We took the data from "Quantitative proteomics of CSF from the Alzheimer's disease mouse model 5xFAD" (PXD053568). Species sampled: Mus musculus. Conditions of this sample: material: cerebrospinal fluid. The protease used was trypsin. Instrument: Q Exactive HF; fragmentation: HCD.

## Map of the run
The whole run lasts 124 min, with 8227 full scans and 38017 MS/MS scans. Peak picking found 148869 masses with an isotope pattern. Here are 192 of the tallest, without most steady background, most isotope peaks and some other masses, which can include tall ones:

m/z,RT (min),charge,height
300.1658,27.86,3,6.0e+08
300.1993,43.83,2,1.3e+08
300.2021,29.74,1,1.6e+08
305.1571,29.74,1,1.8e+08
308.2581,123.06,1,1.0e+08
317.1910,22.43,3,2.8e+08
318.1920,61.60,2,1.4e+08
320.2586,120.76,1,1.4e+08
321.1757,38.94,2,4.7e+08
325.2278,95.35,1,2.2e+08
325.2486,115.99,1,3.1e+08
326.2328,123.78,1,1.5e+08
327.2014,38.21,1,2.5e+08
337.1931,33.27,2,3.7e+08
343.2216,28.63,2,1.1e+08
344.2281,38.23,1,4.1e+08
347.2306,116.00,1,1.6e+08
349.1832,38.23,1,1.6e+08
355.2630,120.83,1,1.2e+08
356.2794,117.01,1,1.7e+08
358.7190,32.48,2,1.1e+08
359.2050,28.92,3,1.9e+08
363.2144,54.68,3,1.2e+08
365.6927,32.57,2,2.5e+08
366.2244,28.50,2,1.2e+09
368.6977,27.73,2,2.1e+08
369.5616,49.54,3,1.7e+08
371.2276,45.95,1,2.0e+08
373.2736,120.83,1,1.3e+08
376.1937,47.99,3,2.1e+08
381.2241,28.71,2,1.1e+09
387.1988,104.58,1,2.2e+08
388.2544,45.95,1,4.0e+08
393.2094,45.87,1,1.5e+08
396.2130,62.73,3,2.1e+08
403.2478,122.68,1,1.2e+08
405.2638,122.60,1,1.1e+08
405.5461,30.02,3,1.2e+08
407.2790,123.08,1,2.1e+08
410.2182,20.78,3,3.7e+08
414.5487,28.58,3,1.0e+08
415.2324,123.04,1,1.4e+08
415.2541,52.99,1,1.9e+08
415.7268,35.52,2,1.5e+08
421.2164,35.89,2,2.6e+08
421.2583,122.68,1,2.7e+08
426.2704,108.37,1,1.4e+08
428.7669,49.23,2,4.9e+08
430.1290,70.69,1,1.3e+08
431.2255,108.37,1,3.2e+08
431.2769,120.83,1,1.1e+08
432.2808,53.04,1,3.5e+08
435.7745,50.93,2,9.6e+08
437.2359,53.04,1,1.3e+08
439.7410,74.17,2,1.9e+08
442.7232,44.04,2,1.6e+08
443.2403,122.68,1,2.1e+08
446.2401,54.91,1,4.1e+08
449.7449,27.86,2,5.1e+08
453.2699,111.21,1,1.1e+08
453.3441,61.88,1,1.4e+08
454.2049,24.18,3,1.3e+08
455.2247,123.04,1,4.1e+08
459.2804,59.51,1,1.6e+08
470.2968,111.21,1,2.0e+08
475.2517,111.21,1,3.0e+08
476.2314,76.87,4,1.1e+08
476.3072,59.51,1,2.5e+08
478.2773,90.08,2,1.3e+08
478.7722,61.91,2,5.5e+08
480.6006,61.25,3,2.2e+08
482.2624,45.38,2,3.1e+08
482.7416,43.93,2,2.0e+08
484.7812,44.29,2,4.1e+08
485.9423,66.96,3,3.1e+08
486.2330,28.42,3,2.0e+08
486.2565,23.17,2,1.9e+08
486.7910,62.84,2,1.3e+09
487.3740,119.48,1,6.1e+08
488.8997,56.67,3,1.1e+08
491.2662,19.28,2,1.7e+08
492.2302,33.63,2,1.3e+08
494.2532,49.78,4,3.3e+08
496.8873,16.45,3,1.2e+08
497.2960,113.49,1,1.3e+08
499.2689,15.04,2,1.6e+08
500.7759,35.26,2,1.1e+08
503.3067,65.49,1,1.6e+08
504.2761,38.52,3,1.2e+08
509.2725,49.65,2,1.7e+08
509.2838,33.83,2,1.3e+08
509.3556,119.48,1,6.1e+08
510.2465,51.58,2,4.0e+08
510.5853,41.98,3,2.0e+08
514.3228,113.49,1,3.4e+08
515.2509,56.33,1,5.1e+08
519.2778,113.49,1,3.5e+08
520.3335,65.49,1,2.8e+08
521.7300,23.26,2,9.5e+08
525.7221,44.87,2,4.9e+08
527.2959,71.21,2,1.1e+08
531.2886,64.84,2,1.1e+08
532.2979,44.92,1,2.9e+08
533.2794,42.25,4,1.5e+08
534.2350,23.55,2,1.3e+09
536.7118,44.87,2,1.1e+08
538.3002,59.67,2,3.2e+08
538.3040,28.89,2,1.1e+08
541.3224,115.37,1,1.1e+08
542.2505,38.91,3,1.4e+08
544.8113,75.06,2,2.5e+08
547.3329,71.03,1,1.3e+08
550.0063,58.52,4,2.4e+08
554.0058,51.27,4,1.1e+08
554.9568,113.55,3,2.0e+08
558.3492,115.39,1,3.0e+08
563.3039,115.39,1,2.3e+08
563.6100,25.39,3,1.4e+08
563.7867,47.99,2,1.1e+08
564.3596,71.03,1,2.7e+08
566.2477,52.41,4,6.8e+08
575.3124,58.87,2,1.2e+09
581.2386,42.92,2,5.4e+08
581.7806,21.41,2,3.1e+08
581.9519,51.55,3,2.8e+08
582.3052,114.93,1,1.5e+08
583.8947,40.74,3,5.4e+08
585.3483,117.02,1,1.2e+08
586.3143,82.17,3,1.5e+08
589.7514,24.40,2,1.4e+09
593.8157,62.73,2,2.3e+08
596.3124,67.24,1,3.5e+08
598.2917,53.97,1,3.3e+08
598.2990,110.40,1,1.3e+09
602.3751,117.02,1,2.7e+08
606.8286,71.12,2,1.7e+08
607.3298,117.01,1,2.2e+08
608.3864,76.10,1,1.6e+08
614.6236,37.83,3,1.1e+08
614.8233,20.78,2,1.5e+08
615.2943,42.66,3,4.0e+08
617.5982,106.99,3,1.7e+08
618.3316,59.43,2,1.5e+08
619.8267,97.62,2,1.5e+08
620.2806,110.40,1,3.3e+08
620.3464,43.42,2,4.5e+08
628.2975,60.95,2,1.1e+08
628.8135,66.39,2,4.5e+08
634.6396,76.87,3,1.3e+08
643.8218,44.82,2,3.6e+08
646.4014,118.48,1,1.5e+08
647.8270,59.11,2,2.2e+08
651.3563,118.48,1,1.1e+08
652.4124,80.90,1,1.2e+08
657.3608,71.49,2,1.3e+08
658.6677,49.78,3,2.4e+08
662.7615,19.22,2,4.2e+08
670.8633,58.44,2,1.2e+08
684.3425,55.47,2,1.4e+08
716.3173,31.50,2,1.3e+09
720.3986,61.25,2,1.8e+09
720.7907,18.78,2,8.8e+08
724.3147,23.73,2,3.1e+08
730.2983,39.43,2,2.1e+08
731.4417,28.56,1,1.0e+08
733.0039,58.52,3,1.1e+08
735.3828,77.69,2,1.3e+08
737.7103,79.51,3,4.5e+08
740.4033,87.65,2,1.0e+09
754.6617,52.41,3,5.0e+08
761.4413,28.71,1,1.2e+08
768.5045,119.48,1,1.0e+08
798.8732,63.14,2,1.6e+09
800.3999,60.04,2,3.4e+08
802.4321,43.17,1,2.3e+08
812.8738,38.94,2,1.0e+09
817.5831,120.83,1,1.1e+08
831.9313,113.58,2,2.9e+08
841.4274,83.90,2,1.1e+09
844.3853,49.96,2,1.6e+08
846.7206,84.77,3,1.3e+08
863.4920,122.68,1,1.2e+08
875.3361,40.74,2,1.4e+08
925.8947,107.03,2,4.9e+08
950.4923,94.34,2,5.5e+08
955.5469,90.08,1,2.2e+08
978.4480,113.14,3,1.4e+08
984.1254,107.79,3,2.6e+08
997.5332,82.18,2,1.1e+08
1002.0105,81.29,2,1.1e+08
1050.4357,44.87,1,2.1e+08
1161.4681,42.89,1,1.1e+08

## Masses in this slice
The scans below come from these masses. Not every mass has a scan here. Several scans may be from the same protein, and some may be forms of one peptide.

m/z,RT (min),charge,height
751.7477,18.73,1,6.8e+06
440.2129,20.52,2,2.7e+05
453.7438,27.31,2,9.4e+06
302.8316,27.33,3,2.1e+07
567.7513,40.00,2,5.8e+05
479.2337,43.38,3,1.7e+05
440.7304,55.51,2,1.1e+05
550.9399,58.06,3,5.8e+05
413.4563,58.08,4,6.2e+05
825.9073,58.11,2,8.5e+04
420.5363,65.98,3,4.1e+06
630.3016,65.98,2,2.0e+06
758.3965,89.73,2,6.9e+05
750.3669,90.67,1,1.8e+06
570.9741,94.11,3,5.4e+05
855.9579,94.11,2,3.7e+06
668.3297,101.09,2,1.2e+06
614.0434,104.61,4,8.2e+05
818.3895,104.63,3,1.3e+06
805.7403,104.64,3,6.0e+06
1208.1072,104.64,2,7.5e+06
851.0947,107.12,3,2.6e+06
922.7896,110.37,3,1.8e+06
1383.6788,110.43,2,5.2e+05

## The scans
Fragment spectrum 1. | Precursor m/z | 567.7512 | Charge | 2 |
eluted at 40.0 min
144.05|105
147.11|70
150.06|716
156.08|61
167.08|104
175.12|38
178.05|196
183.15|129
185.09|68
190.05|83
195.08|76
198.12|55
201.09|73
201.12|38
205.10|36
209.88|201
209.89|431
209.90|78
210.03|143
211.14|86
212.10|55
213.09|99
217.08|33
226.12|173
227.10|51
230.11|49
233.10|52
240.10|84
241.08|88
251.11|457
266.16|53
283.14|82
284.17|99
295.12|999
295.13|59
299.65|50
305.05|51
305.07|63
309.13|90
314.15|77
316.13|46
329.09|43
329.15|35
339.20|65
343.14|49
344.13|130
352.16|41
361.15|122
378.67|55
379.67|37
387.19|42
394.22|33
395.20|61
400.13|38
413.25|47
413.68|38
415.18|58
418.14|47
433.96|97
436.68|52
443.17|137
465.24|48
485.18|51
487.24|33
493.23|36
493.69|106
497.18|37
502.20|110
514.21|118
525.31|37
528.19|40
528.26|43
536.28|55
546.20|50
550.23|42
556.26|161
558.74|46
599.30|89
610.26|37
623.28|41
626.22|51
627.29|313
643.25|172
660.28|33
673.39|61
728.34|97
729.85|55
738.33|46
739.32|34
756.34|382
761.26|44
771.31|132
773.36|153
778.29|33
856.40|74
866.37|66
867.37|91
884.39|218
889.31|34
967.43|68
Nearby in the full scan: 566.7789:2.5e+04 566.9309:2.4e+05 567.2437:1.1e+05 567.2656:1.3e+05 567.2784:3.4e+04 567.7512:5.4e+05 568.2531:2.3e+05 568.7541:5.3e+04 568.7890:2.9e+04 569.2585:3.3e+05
Assigned peaks: {"150.06": "y1", "251.11": "y2", "211.14": "b2", "339.20": "b3", "556.26": "b5", "627.29": "b6", "756.34": "b7", "884.39": "b8", "233.10": "y2-H2O", "361.15": "y3-H2O", "778.29": "y7-H2O", "610.26": "b6-NH3", "738.33": "b7-H2O", "739.32": "b7-NH3", "867.37": "b8-NH3", "967.43": "b9-H2O", "183.15": "a2", "528.26": "a5", "599.30": "a6", "728.34": "a7", "856.40": "a8", "558.74": "prec-H2O 2+", "283.14": "int(PQG)", "329.15": "int(AEQ)", "418.14": "int(GC(+57.02)AE)", "443.17": "int(PQGC(+57.02))", "514.21": "int(PQGC(+57.02)A)", "643.25": "int(PQGC(+57.02)AE)"}
Best candidate: LPQGC(+57.02)AEQTM
Estimated probability: 0.98
Not ruled out: none close

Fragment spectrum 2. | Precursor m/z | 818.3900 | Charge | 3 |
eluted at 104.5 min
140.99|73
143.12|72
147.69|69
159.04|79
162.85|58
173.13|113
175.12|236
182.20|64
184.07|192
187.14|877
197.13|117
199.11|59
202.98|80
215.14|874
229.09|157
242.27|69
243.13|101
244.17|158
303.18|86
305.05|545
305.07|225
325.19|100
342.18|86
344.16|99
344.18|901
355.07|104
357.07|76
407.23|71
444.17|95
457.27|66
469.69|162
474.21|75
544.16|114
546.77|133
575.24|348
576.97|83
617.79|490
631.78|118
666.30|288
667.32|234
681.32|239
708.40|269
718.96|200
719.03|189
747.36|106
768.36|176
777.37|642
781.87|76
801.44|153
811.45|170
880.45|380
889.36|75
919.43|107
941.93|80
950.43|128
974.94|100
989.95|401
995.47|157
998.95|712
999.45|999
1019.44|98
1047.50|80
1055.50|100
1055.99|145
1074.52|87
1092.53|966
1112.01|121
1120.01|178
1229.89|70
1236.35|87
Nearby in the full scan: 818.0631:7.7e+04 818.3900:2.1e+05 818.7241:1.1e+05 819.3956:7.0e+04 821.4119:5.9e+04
Assigned peaks: {"175.12": "y1", "708.40": "y6", "880.45": "y8", "995.47": "y9", "1092.53": "y10", "546.77": "y10 2+", "950.43": "y18 2+", "998.95": "y19 2+", "1055.50": "y20 2+", "1120.01": "y21 2+", "215.14": "b2", "344.18": "b3", "457.27": "b4", "1074.52": "y10-H2O", "989.95": "y19-H2O 2+", "197.13": "b2-H2O", "187.14": "a2", "243.13": "int(LE)", "325.19": "int(PNI)", "999.45": "y19 2+ iso1", "1055.99": "y20 2+ iso1"}
Best candidate: TLEIPGSSDPNIVPDGDFSSLVR, carrying a calcium ion in place of two protons (+37.947 Da) at an undetermined site
Estimated probability: 0.40
Not ruled out: none close

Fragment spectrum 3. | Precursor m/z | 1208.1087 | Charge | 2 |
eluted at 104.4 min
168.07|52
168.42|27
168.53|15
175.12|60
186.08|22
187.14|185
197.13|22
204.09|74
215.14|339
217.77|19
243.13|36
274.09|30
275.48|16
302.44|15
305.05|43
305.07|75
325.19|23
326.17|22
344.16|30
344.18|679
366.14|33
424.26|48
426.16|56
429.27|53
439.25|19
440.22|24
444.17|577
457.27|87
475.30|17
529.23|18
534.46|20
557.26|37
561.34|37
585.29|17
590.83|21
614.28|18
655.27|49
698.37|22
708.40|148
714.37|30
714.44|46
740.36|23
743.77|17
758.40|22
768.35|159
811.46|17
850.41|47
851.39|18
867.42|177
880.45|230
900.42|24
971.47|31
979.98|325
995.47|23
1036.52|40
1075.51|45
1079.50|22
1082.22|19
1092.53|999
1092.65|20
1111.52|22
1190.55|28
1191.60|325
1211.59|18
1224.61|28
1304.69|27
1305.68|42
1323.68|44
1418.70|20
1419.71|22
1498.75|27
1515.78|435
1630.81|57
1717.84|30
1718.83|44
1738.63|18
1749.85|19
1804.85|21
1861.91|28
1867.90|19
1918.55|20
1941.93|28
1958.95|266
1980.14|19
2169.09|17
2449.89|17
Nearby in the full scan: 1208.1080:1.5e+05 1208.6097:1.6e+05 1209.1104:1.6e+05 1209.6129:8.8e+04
Assigned peaks: {"175.12": "y1", "561.34": "y5", "708.40": "y6", "880.45": "y8", "995.47": "y9", "1092.53": "y10", "1191.60": "y11", "1304.69": "y12", "1515.78": "y14", "758.40": "y14 2+", "1630.81": "y15", "1717.84": "y16", "1861.91": "y18", "1958.95": "y19", "979.98": "y19 2+", "1036.52": "y20 2+", "215.14": "b2", "344.18": "b3", "457.27": "b4", "698.37": "b7", "900.42": "b9", "1111.52": "b11", "1224.61": "b12", "1323.68": "b13", "1075.51": "y10-NH3", "1498.75": "y14-NH3", "971.47": "y19-NH3 2+", "197.13": "b2-H2O", "326.17": "b3-H2O", "439.25": "b4-H2O", "1305.68": "b13-H2O", "187.14": "a2", "429.27": "a4", "243.13": "int(LE)", "325.19": "int(PNI)", "424.26": "int(PNIV)", "444.17": "int(PGSSD)", "1718.83": "y16 iso1"}
Best candidate: TLEIPGSSDPNIVPDGDFSSLVR
Estimated probability: 0.99
Not ruled out: none close

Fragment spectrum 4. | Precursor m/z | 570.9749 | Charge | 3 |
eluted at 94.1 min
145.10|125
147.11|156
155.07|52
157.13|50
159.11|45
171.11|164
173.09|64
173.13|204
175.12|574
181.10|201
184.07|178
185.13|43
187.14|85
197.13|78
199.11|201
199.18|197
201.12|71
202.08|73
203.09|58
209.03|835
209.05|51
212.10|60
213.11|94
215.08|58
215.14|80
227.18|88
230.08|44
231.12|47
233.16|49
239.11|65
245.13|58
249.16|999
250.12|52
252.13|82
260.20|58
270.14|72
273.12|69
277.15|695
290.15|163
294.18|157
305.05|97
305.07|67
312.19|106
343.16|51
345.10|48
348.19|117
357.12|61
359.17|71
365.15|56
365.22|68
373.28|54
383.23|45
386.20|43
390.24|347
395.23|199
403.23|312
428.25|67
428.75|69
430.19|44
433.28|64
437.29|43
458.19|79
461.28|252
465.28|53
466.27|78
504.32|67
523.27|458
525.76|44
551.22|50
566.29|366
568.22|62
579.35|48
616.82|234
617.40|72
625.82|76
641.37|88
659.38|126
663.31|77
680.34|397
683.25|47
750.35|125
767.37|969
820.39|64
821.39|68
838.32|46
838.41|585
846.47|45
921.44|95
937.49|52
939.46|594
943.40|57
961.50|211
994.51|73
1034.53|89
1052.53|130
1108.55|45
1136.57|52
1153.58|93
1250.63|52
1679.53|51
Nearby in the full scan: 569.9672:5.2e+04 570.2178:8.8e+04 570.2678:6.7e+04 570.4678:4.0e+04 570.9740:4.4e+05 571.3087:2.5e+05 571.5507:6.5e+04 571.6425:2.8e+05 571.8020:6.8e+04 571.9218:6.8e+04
Assigned peaks: {"175.12": "y1", "290.15": "y2", "403.23": "y3", "566.29": "y4", "680.34": "y5", "767.37": "y6", "838.41": "y7", "939.46": "y8", "1052.53": "y9", "1153.58": "y10", "1250.63": "y11", "625.82": "y11 2+", "277.15": "b2", "390.24": "b3", "461.28": "b4", "659.38": "b6", "273.12": "y2-NH3", "386.20": "y3-NH3", "663.31": "y5-NH3", "750.35": "y6-NH3", "820.39": "y7-H2O", "821.39": "y7-NH3", "921.44": "y8-H2O", "1034.53": "y9-H2O", "1136.57": "y10-NH3", "616.82": "y11-H2O 2+", "641.37": "b6-H2O", "249.16": "a2", "433.28": "a4", "145.10": "int(TA-CO)", "157.13": "int(LA-CO)", "171.11": "int(PT-CO)", "173.09": "int(TA)", "181.10": "int(PT-H2O)", "184.07": "int(SN-H2O)", "185.13": "int(LA)", "187.14": "int(TL-CO)", "197.13": "int(TL-H2O)", "199.11": "int(PT)", "202.08": "int(SN)", "215.14": "int(TL)", "252.13": "int(APT-H2O)", "270.14": "int(APT)", "294.18": "int(PTL-H2O)", "312.19": "int(PTL)", "348.19": "int(YLA)", "365.15": "int(SNY)", "383.23": "int(LAPT)"}
Best candidate: IYLAPTLTASNYLDR
Estimated probability: 0.99
Not ruled out: none close

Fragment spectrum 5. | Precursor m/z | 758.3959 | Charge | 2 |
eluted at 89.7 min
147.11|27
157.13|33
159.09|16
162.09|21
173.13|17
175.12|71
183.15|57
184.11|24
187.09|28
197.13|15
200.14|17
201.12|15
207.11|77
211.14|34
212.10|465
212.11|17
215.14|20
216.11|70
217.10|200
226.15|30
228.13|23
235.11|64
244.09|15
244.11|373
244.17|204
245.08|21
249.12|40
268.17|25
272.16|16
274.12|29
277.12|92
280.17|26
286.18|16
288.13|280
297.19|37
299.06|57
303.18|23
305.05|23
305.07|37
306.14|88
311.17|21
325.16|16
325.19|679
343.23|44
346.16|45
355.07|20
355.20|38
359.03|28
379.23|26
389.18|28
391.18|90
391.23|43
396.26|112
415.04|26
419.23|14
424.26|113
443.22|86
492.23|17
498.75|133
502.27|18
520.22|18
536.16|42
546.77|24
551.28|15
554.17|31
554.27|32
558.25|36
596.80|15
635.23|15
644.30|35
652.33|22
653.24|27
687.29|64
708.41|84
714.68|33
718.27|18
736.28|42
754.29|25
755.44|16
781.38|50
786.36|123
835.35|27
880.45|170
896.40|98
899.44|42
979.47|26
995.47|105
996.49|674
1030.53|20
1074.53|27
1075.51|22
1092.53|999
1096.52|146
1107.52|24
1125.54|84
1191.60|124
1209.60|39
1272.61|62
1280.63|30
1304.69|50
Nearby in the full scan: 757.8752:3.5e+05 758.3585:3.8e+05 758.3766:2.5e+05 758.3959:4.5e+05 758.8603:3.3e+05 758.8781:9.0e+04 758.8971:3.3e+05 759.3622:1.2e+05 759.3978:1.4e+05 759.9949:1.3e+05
Against scan 3, this peptide measures about 899.43 Da lighter. Shared peaks include scan 3's y1, y6, y8, y10, y11 and y12. Moved by the same mass: scan 3's b12 to 325.19 (b3 here), b13 to 424.26 (b4 here).
Assigned peaks: {"175.12": "y1", "708.41": "y6", "880.45": "y8", "1092.53": "y10", "546.77": "y10 2+", "1191.60": "y11", "1304.69": "y12", "212.10": "b2", "325.19": "b3", "424.26": "b4", "1074.53": "y10-H2O", "1075.51": "y10-NH3", "184.11": "a2", "297.19": "a3", "396.26": "a4"}
Best candidate: PNIVPDGDFSSLVR
Estimated probability: 0.99
Not ruled out: none close

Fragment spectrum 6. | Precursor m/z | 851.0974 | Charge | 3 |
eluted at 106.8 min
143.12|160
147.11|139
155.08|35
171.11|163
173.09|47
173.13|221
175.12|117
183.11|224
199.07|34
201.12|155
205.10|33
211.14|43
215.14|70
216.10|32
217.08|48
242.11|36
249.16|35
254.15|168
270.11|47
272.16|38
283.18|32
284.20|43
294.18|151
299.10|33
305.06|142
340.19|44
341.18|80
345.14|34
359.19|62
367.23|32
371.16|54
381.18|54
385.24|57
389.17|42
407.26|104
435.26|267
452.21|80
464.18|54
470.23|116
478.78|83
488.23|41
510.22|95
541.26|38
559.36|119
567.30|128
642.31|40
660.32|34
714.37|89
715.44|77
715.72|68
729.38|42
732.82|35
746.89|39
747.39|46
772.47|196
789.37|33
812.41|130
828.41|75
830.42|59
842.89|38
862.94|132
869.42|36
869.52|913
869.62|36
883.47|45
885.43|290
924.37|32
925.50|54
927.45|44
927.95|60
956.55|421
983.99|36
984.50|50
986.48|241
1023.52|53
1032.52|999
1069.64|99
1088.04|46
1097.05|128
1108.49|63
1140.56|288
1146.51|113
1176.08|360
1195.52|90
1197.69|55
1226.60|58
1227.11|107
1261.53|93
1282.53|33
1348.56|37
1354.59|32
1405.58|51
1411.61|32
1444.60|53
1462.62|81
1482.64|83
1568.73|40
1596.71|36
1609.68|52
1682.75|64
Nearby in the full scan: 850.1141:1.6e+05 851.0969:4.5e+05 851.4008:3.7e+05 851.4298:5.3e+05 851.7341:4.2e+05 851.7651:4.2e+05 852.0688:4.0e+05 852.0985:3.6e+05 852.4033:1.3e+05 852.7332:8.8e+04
Assigned peaks: {"175.12": "y1", "559.36": "y5", "715.44": "y7", "772.47": "y8", "869.52": "y9", "435.26": "y9 2+", "956.55": "y10", "478.78": "y10 2+", "1069.64": "y11", "1197.69": "y13", "746.89": "y16 2+", "812.41": "y17 2+", "862.94": "y18 2+", "927.45": "y19 2+", "983.99": "y20 2+", "1032.52": "y21 2+", "1097.05": "y22 2+", "1140.56": "y23 2+", "1176.08": "y24 2+", "1226.60": "y25 2+", "201.12": "b2", "272.16": "b3", "359.19": "b4", "488.23": "b5", "1354.59": "b13", "1411.61": "b14", "1482.64": "b15", "1682.75": "b17", "1023.52": "y21-H2O 2+", "1088.04": "y22-H2O 2+", "183.11": "b2-H2O", "254.15": "b3-H2O", "341.18": "b4-H2O", "470.23": "b5-H2O", "173.13": "a2", "143.12": "int(VA-CO)", "155.08": "int(PG)", "171.11": "int(VA)", "173.09": "int(TA)", "199.07": "int(SE-H2O)", "211.14": "int(PL)", "217.08": "int(SE)", "242.11": "int(SPG)", "340.19": "int(EPL)", "385.24": "int(ASLL)", "389.17": "int(TASE)", "747.39": "y16 2+ iso1", "927.95": "y19 2+ iso1", "984.50": "y20 2+ iso1", "1227.11": "y25 2+ iso1"}
Best candidate: VTASEPLETMGSEGALSPGGVASLLR + a sodium ion in place of a proton (+21.982 Da) (site open)
Estimated probability: 0.90
Not ruled out: none close

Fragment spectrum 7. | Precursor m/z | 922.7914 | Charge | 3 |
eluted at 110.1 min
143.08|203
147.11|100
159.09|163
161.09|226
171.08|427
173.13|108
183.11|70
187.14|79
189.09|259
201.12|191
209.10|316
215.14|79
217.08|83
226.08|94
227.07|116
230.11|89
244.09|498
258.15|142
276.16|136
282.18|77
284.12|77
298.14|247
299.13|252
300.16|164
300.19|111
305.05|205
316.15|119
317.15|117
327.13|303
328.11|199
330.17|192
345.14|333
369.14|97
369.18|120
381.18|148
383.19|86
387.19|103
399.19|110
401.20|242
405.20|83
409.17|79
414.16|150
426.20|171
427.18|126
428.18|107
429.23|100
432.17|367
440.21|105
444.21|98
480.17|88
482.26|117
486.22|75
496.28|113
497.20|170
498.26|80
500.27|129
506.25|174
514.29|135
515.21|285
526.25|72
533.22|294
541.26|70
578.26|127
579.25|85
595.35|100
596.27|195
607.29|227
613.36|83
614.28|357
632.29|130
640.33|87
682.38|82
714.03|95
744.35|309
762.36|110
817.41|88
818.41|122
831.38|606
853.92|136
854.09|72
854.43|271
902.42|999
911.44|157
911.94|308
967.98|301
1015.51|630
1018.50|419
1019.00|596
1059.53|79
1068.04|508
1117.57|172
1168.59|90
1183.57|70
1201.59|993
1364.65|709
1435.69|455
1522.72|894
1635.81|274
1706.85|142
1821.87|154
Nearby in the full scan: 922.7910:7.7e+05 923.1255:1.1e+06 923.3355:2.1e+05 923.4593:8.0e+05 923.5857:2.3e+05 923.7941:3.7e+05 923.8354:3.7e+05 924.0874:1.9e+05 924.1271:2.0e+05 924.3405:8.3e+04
Assigned peaks: {"147.11": "y1", "276.16": "y2", "405.20": "y3", "506.25": "y4", "607.29": "y5", "744.35": "y6", "831.38": "y7", "902.42": "y8", "1015.51": "y9", "1201.59": "y10", "1364.65": "y11", "1435.69": "y12", "1522.72": "y13", "1635.81": "y14", "818.41": "y14 2+", "1706.85": "y15", "853.92": "y15 2+", "1821.87": "y16", "911.44": "y16 2+", "967.98": "y17 2+", "1018.50": "y18 2+", "1068.04": "y19 2+", "1117.57": "y20 2+", "817.41": "y22 3+", "189.09": "b2", "317.15": "b3", "432.17": "b4", "533.22": "b5", "632.29": "b6", "258.15": "y2-H2O", "387.19": "y3-H2O", "1183.57": "y10-H2O", "1059.53": "y19-NH3 2+", "171.08": "b2-H2O", "299.13": "b3-H2O", "414.16": "b4-H2O", "515.21": "b5-H2O", "614.28": "b6-H2O", "161.09": "a2", "173.13": "int(TV-CO)", "183.11": "int(TV-H2O)", "187.14": "int(TL-CO)", "201.12": "int(TV)", "215.14": "int(TL)", "217.08": "int(DT)", "230.11": "int(TQ)", "244.09": "int(QD)", "282.18": "int(TVV-H2O)", "298.14": "int(DTV-H2O)", "300.16": "int(LDA)", "300.19": "int(TVV)", "316.15": "int(DTV)", "327.13": "int(TQD-H2O)", "330.17": "int(TLD)", "345.14": "int(TQD)", "401.20": "int(TLDA)", "429.23": "int(VTLD)", "444.21": "int(QDTV)", "159.09": "imm(W)", "854.43": "y15 2+ iso1", "911.94": "y16 2+ iso1", "1019.00": "y18 2+ iso1"}
Best candidate: STQDTVVTLDALSAYWIASHTTEEK
Estimated probability: 0.99
Not ruled out: none close

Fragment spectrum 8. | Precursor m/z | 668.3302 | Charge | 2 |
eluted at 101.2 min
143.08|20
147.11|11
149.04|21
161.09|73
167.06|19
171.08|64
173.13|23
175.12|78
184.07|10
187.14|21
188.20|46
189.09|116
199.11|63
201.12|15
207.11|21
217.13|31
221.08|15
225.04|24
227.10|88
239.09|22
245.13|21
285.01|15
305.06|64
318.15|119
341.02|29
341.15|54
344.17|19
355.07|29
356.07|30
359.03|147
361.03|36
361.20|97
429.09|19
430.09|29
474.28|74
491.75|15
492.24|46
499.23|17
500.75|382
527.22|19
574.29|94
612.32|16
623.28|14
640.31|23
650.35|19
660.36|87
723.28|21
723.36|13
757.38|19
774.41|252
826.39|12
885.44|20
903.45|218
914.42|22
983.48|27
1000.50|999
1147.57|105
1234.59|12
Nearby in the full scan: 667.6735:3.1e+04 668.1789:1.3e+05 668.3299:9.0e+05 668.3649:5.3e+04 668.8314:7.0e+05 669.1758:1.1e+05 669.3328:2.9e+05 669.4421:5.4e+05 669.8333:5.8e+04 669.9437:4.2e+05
Assigned peaks: {"175.12": "y1", "361.20": "y2", "474.28": "y3", "660.36": "y4", "774.41": "y5", "903.45": "y6", "1000.50": "y7", "500.75": "y7 2+", "1147.57": "y8", "574.29": "y8 2+", "1234.59": "y9", "189.09": "b2", "344.17": "y2-NH3", "757.38": "y5-NH3", "885.44": "y6-H2O", "983.48": "y7-NH3", "491.75": "y7-H2O 2+", "492.24": "y7-NH3 2+", "171.08": "b2-H2O", "318.15": "b3-H2O", "161.09": "a2", "199.11": "int(PE-CO)", "217.13": "int(FP-CO)", "227.10": "int(PE)", "245.13": "int(FP)", "341.15": "int(PEN)", "527.22": "int(PENW)", "640.31": "int(PENWL)", "826.39": "int(PENWLW)"}
Best candidate: TSFPENWLWR
Estimated probability: 0.99
Not ruled out: none close

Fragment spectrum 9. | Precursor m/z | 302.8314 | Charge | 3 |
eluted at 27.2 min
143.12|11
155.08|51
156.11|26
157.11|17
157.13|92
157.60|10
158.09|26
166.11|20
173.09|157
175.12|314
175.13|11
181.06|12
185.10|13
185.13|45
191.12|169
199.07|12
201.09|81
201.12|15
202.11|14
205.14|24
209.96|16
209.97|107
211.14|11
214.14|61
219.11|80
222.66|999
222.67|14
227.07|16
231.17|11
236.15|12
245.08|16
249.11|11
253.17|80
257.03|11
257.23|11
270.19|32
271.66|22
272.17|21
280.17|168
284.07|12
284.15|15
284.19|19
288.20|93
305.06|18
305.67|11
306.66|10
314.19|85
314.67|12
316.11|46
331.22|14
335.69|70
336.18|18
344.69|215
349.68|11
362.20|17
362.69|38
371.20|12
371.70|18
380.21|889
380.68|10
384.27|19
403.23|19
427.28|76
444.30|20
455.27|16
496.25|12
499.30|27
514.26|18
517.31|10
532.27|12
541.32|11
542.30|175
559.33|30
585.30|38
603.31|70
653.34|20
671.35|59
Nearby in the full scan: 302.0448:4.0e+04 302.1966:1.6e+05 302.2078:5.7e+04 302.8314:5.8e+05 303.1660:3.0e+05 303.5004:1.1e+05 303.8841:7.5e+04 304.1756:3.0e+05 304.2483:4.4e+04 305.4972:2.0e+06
Assigned peaks: {"175.12": "y1", "331.22": "y2", "166.11": "y2 2+", "444.30": "y3", "222.66": "y3 2+", "559.33": "y4", "280.17": "y4 2+", "344.69": "y5 2+", "380.21": "y6 2+", "219.11": "b2", "157.11": "y1-H2O", "158.09": "y1-NH3", "314.19": "y2-NH3", "157.60": "y2-NH3 2+", "427.28": "y3-NH3", "214.14": "y3-NH3 2+", "541.32": "y4-H2O", "542.30": "y4-NH3", "271.66": "y4-NH3 2+", "671.35": "y5-NH3", "335.69": "y5-H2O 2+", "371.20": "y6-H2O 2+", "371.70": "y6-NH3 2+", "191.12": "a2", "173.09": "int(AE-CO)", "201.09": "int(AE)", "227.07": "int(ED-H2O)", "245.08": "int(ED)", "270.19": "int(LR)", "316.11": "int(AED)", "514.26": "int(EDLR)"}
Best candidate: FAEDLRR
Estimated probability: 0.99
Not ruled out: none close

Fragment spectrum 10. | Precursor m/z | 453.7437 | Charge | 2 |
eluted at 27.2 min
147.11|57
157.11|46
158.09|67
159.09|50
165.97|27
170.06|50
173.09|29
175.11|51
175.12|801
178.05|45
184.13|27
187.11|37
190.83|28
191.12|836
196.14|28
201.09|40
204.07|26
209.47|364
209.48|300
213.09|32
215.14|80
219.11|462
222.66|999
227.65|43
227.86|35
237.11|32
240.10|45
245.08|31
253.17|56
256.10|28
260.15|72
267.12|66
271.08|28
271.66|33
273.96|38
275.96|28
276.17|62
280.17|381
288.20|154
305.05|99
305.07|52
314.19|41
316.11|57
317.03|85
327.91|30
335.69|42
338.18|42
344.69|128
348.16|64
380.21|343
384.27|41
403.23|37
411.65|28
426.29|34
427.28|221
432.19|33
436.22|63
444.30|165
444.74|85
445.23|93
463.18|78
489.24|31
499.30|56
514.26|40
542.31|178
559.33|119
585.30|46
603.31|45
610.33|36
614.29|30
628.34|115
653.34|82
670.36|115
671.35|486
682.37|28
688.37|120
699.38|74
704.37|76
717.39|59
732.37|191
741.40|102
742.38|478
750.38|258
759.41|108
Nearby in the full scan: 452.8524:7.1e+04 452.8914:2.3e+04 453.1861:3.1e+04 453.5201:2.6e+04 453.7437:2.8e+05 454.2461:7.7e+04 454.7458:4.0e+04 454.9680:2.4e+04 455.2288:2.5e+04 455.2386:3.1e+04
The same neutral mass as scan 9, at another charge and at about the same time. Shared peaks include scan 9's b2, y1, y3, y4, y4 2+, y5 2+ and y6 2+.
Assigned peaks: {"175.12": "y1", "444.30": "y3", "559.33": "y4", "280.17": "y4 2+", "688.37": "y5", "344.69": "y5 2+", "759.41": "y6", "380.21": "y6 2+", "219.11": "b2", "348.16": "b3", "463.18": "b4", "732.37": "b6", "157.11": "y1-H2O", "158.09": "y1-NH3", "314.19": "y2-NH3", "426.29": "y3-H2O", "427.28": "y3-NH3", "542.31": "y4-NH3", "271.66": "y4-NH3 2+", "670.36": "y5-H2O", "671.35": "y5-NH3", "335.69": "y5-H2O 2+", "741.40": "y6-H2O", "742.38": "y6-NH3", "191.12": "a2", "704.37": "a6", "444.74": "prec-H2O 2+", "445.23": "prec-NH3 2+", "173.09": "int(AE-CO)", "201.09": "int(AE)", "245.08": "int(ED)", "316.11": "int(AED)", "514.26": "int(EDLR)"}
Best candidate: FAEDLRR
Estimated probability: 0.98
Not ruled out: none close

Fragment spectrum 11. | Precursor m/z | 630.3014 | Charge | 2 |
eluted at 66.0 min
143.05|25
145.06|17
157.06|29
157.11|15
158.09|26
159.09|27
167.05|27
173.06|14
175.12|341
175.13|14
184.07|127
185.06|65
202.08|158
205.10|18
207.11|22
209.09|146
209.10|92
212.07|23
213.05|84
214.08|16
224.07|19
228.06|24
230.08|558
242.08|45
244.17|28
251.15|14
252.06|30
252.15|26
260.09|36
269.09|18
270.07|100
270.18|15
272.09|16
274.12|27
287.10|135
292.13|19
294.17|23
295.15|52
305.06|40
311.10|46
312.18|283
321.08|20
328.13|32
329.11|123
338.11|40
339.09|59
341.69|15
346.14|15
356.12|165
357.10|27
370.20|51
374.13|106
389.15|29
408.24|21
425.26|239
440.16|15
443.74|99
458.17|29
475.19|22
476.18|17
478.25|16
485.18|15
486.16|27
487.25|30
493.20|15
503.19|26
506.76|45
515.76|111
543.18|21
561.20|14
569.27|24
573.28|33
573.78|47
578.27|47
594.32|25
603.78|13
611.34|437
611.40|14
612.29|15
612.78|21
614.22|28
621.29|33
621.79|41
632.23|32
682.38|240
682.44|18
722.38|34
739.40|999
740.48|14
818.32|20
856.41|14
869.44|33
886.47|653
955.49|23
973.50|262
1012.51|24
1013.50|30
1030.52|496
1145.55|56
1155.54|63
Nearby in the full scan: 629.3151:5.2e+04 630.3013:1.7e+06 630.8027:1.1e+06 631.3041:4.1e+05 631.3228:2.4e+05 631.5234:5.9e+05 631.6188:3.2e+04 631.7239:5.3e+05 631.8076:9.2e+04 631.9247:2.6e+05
Assigned peaks: {"175.12": "y1", "312.18": "y2", "425.26": "y3", "611.34": "y4", "682.38": "y5", "341.69": "y5 2+", "739.40": "y6", "370.20": "y6 2+", "886.47": "y7", "443.74": "y7 2+", "973.50": "y8", "487.25": "y8 2+", "1030.52": "y9", "515.76": "y9 2+", "1145.55": "y10", "573.28": "y10 2+", "230.08": "b2", "287.10": "b3", "374.13": "b4", "157.11": "y1-H2O", "158.09": "y1-NH3", "294.17": "y2-H2O", "295.15": "y2-NH3", "408.24": "y3-NH3", "594.32": "y4-NH3", "722.38": "y6-NH3", "869.44": "y7-NH3", "955.49": "y8-H2O", "478.25": "y8-H2O 2+", "1012.51": "y9-H2O", "1013.50": "y9-NH3", "506.76": "y9-H2O 2+", "212.07": "b2-H2O", "213.05": "b2-NH3", "269.09": "b3-H2O", "270.07": "b3-NH3", "356.12": "b4-H2O", "357.10": "b4-NH3", "503.19": "b5-H2O", "561.20": "b6-NH3", "632.23": "b7-NH3", "818.32": "b8-NH3", "202.08": "a2", "346.14": "a4", "621.29": "prec-H2O 2+", "621.79": "prec-NH3 2+", "145.06": "int(GS)", "173.06": "int(DG)", "205.10": "int(FG)", "242.08": "int(DGS-H2O)", "251.15": "int(LH)", "260.09": "int(DGS)", "274.12": "int(GSF-H2O)", "292.13": "int(GSF)", "159.09": "imm(W)", "573.78": "y10 2+ iso1"}
Best candidate: NDGSFGAWLHR
Estimated probability: 0.99
Not ruled out: none close

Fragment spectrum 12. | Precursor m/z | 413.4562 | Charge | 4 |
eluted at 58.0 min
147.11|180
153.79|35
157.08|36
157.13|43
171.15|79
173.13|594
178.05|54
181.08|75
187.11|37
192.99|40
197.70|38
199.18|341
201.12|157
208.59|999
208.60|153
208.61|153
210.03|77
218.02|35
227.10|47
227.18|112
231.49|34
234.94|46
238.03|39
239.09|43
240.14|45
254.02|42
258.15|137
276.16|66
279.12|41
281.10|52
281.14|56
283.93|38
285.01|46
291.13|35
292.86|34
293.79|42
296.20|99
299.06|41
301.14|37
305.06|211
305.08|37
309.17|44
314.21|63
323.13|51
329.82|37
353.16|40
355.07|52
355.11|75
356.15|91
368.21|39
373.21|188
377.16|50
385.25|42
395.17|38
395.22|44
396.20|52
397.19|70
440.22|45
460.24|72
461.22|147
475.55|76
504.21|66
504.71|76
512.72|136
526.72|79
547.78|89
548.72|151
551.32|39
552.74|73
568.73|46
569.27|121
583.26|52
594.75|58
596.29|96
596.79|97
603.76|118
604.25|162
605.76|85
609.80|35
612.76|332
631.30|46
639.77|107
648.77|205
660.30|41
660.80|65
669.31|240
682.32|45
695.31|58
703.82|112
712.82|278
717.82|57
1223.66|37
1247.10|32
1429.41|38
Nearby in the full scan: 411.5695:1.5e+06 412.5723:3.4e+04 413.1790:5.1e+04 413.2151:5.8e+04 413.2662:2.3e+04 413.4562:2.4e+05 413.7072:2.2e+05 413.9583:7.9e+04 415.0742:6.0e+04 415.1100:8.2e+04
Assigned peaks: {"147.11": "y1", "276.16": "y2", "373.21": "y3", "187.11": "y3 2+", "460.24": "y4", "631.30": "y6", "612.76": "y11 2+", "669.31": "y12 2+", "712.82": "y13 2+", "227.18": "b2", "314.21": "b3", "258.15": "y2-H2O", "504.21": "y9-H2O 2+", "568.73": "y10-NH3 2+", "603.76": "y11-H2O 2+", "604.25": "y11-NH3 2+", "660.30": "y12-H2O 2+", "660.80": "y12-NH3 2+", "703.82": "y13-H2O 2+", "296.20": "b3-H2O", "199.18": "a2", "385.25": "int(LSLA)", "504.71": "y9-H2O 2+ iso1"}
Best candidate: ILSLAQEQVGNSPEK with a calcium ion in place of two protons (+37.947 Da) (unlocalised)
Estimated probability: 0.90
Not ruled out: none close

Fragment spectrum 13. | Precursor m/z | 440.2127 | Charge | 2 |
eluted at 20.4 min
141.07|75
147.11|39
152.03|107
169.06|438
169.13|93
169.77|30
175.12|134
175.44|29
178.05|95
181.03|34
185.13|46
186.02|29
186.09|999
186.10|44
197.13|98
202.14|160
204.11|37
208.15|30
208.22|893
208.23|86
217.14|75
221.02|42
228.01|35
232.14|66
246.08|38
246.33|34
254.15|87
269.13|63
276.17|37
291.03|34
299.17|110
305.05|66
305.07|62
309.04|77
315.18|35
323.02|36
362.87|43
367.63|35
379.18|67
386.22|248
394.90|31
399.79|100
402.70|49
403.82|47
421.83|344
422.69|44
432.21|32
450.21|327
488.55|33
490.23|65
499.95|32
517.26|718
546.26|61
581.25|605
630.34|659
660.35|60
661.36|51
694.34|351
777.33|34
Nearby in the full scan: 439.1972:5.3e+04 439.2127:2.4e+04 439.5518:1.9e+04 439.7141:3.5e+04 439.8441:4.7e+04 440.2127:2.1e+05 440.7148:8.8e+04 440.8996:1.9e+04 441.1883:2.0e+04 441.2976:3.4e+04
Assigned peaks: {"175.12": "y1", "232.14": "y2", "379.18": "y3", "450.21": "y4", "581.25": "y5", "694.34": "y6", "186.09": "b2", "299.17": "b3", "315.18": "y3-CH4SO", "386.22": "y4-CH4SO", "517.26": "y5-CH4SO", "630.34": "y6-CH4SO", "169.06": "b2-NH3"}
Best candidate: GQIMAM(+15.99)GR
Estimated probability: 0.99
Not ruled out: none close

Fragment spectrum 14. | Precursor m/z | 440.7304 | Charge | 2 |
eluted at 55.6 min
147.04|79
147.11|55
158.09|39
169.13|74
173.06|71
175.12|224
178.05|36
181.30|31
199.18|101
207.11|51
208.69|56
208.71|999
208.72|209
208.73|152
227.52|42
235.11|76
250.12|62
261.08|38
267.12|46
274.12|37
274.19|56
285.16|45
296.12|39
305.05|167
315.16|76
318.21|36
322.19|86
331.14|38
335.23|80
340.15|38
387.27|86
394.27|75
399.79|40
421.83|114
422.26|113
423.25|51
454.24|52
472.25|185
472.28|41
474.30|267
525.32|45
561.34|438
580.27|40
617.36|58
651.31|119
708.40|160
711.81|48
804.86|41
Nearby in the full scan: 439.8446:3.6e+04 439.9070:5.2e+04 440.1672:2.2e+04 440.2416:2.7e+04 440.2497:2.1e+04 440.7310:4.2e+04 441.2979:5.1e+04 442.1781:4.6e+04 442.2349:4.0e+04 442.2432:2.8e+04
Relative to scan 3, the neutral mass is about 1534.76 Da lighter. Recurring here: scan 3's y1, y5 and y6.
Assigned peaks: {"175.12": "y1", "274.19": "y2", "387.27": "y3", "474.30": "y4", "561.34": "y5", "708.40": "y6", "173.06": "b2", "158.09": "y1-NH3"}
Best candidate: GDFSSLVR
Estimated probability: 0.99
Not ruled out: none close

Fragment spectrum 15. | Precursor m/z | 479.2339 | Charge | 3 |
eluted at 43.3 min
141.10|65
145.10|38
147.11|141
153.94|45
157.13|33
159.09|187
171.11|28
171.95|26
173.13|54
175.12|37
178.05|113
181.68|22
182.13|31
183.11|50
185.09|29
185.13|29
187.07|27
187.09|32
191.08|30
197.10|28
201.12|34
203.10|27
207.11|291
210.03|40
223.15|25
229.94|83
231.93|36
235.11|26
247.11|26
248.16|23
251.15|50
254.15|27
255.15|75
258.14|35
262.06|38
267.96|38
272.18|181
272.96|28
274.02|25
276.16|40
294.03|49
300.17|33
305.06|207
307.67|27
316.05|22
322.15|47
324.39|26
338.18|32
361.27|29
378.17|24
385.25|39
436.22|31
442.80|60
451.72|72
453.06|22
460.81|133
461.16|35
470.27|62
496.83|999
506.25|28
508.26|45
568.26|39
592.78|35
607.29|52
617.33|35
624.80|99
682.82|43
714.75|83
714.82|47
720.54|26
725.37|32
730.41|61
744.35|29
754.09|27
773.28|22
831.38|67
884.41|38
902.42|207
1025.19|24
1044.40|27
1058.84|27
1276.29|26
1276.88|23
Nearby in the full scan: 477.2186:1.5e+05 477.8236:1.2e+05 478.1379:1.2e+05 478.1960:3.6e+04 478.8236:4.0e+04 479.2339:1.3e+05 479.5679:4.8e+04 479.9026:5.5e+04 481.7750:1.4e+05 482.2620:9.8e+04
Against scan 7, this peptide measures about 1330.67 Da lighter. Shared peaks include scan 7's y1, y2, y4, y5, y6, y7 and y8.
Assigned peaks: {"147.11": "y1", "276.16": "y2", "203.10": "y3 2+", "506.25": "y4", "607.29": "y5", "744.35": "y6", "831.38": "y7", "902.42": "y8", "451.72": "y8 2+", "508.26": "y9 2+", "235.11": "b2", "258.14": "y2-H2O", "884.41": "y8-H2O", "592.78": "y10-NH3 2+", "207.11": "a2", "159.09": "imm(W)"}
Best candidate: AYWIASHTTEEK
Estimated probability: 0.99
Not ruled out: none close

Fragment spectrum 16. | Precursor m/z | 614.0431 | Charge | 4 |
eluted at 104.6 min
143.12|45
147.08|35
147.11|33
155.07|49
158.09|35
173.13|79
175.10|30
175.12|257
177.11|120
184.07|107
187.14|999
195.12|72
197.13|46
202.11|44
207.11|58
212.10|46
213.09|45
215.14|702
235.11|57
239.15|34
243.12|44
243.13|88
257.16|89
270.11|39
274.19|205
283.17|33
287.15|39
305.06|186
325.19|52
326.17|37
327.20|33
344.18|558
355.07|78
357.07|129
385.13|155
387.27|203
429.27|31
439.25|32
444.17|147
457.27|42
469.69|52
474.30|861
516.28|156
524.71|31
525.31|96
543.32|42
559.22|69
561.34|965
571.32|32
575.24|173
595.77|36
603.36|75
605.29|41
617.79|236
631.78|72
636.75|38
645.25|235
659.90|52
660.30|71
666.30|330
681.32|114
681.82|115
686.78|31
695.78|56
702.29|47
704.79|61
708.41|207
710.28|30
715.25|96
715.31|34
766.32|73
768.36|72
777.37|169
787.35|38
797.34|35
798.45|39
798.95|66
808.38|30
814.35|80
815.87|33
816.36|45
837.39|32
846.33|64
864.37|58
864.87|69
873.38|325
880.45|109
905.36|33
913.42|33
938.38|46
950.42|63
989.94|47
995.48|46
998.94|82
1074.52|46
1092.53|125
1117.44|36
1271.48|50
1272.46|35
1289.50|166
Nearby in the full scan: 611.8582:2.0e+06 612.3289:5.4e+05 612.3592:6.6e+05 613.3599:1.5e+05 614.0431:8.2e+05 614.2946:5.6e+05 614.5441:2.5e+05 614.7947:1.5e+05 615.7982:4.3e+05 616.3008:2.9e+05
Relative to scan 3, the neutral mass is about 37.94 Da heavier. Recurring here: that scan's b3, b4, y1, y5, y6, y8, y9 and y10. Shifted by that mass, divided by the ion's charge: that scan's b9 to 938.38, y19 2+ to 998.94.
Assigned peaks: {"175.12": "y1", "274.19": "y2", "387.27": "y3", "474.30": "y4", "561.34": "y5", "708.41": "y6", "880.45": "y8", "995.48": "y9", "1092.53": "y10", "950.42": "y18 2+", "998.94": "y19 2+", "215.14": "b2", "344.18": "b3", "457.27": "b4", "938.38": "b9", "158.09": "y1-NH3", "257.16": "y2-NH3", "543.32": "y5-H2O", "1074.52": "y10-H2O", "989.94": "y19-H2O 2+", "197.13": "b2-H2O", "326.17": "b3-H2O", "187.14": "a2", "429.27": "a4", "207.11": "int(FS-CO)", "212.10": "int(PN)", "213.09": "int(PD)", "235.11": "int(FS)", "243.13": "int(LE)", "270.11": "int(PDG)", "325.19": "int(PNI)", "327.20": "int(NIV)", "385.13": "int(PDGD)"}
Best candidate: TLEIPGSSDPNIVPDGDFSSLVR with a calcium ion in place of two protons (+37.947 Da); the site is not settled
Estimated probability: 0.90
Not ruled out: none close

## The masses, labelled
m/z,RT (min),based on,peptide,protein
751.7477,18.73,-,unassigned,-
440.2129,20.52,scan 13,GQIMAM(+15.99)GR,C4b
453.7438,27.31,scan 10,FAEDLRR,C4b (or a close relative)
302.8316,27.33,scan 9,FAEDLRR,C4b (or a close relative)
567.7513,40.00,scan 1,LPQGC(+57.02)AEQTM,C4b
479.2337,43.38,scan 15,AYWIASHTTEEK,C4b (or a close relative)
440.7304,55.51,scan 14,GDFSSLVR,C4b
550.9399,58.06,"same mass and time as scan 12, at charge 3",ILSLAQEQVGNSPEK with a calcium ion in place of two protons (+37.947 Da); the site is not settled,C4b (or a close relative)
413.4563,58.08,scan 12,"ILSLAQEQVGNSPEK plus a calcium ion in place of two protons (+37.947 Da), site not determined",C4b (or a close relative)
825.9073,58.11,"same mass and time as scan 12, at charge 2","ILSLAQEQVGNSPEK, carrying a calcium ion in place of two protons (+37.947 Da) at an undetermined site",C4b (or a close relative)
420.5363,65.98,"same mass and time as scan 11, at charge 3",NDGSFGAWLHR,C4b
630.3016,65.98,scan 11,NDGSFGAWLHR,C4b
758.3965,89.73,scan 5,PNIVPDGDFSSLVR,C4b
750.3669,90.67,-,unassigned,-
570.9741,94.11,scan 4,IYLAPTLTASNYLDR,C4b (or a close relative)
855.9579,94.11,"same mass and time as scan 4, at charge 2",IYLAPTLTASNYLDR,C4b (or a close relative)
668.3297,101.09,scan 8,TSFPENWLWR,C4b (or a close relative)
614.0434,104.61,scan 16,TLEIPGSSDPNIVPDGDFSSLVR with a calcium ion in place of two protons (+37.947 Da); the site is not settled,C4b
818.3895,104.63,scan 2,"TLEIPGSSDPNIVPDGDFSSLVR and a calcium ion in place of two protons (+37.947 Da), position not fixed by the fragments (only a guess)","C4b, if the peptide is right"
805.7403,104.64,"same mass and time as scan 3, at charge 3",TLEIPGSSDPNIVPDGDFSSLVR,C4b
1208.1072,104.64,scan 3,TLEIPGSSDPNIVPDGDFSSLVR,C4b
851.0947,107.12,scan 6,"VTASEPLETMGSEGALSPGGVASLLR and a sodium ion in place of a proton (+21.982 Da), position not fixed by the fragments",C4b
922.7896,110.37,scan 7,STQDTVVTLDALSAYWIASHTTEEK,C4b (or a close relative)
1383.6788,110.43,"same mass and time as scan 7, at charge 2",STQDTVVTLDALSAYWIASHTTEEK,C4b (or a close relative)

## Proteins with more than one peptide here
- Scans 1, 3, 4, 5, 6, 7, 8, 9, 10, 11, 12, 13, 14, 15 and 16: 13 peptides of Complement C4-B (C4b, P01029). These scans cover residues 511-518, 736-742, 774-783, 953-1026, 1058-1068, 1081-1095 and 1297-1321 of its 1738 residues. 6 of the peptides could also come from a close relative. Scan 2 may belong here too.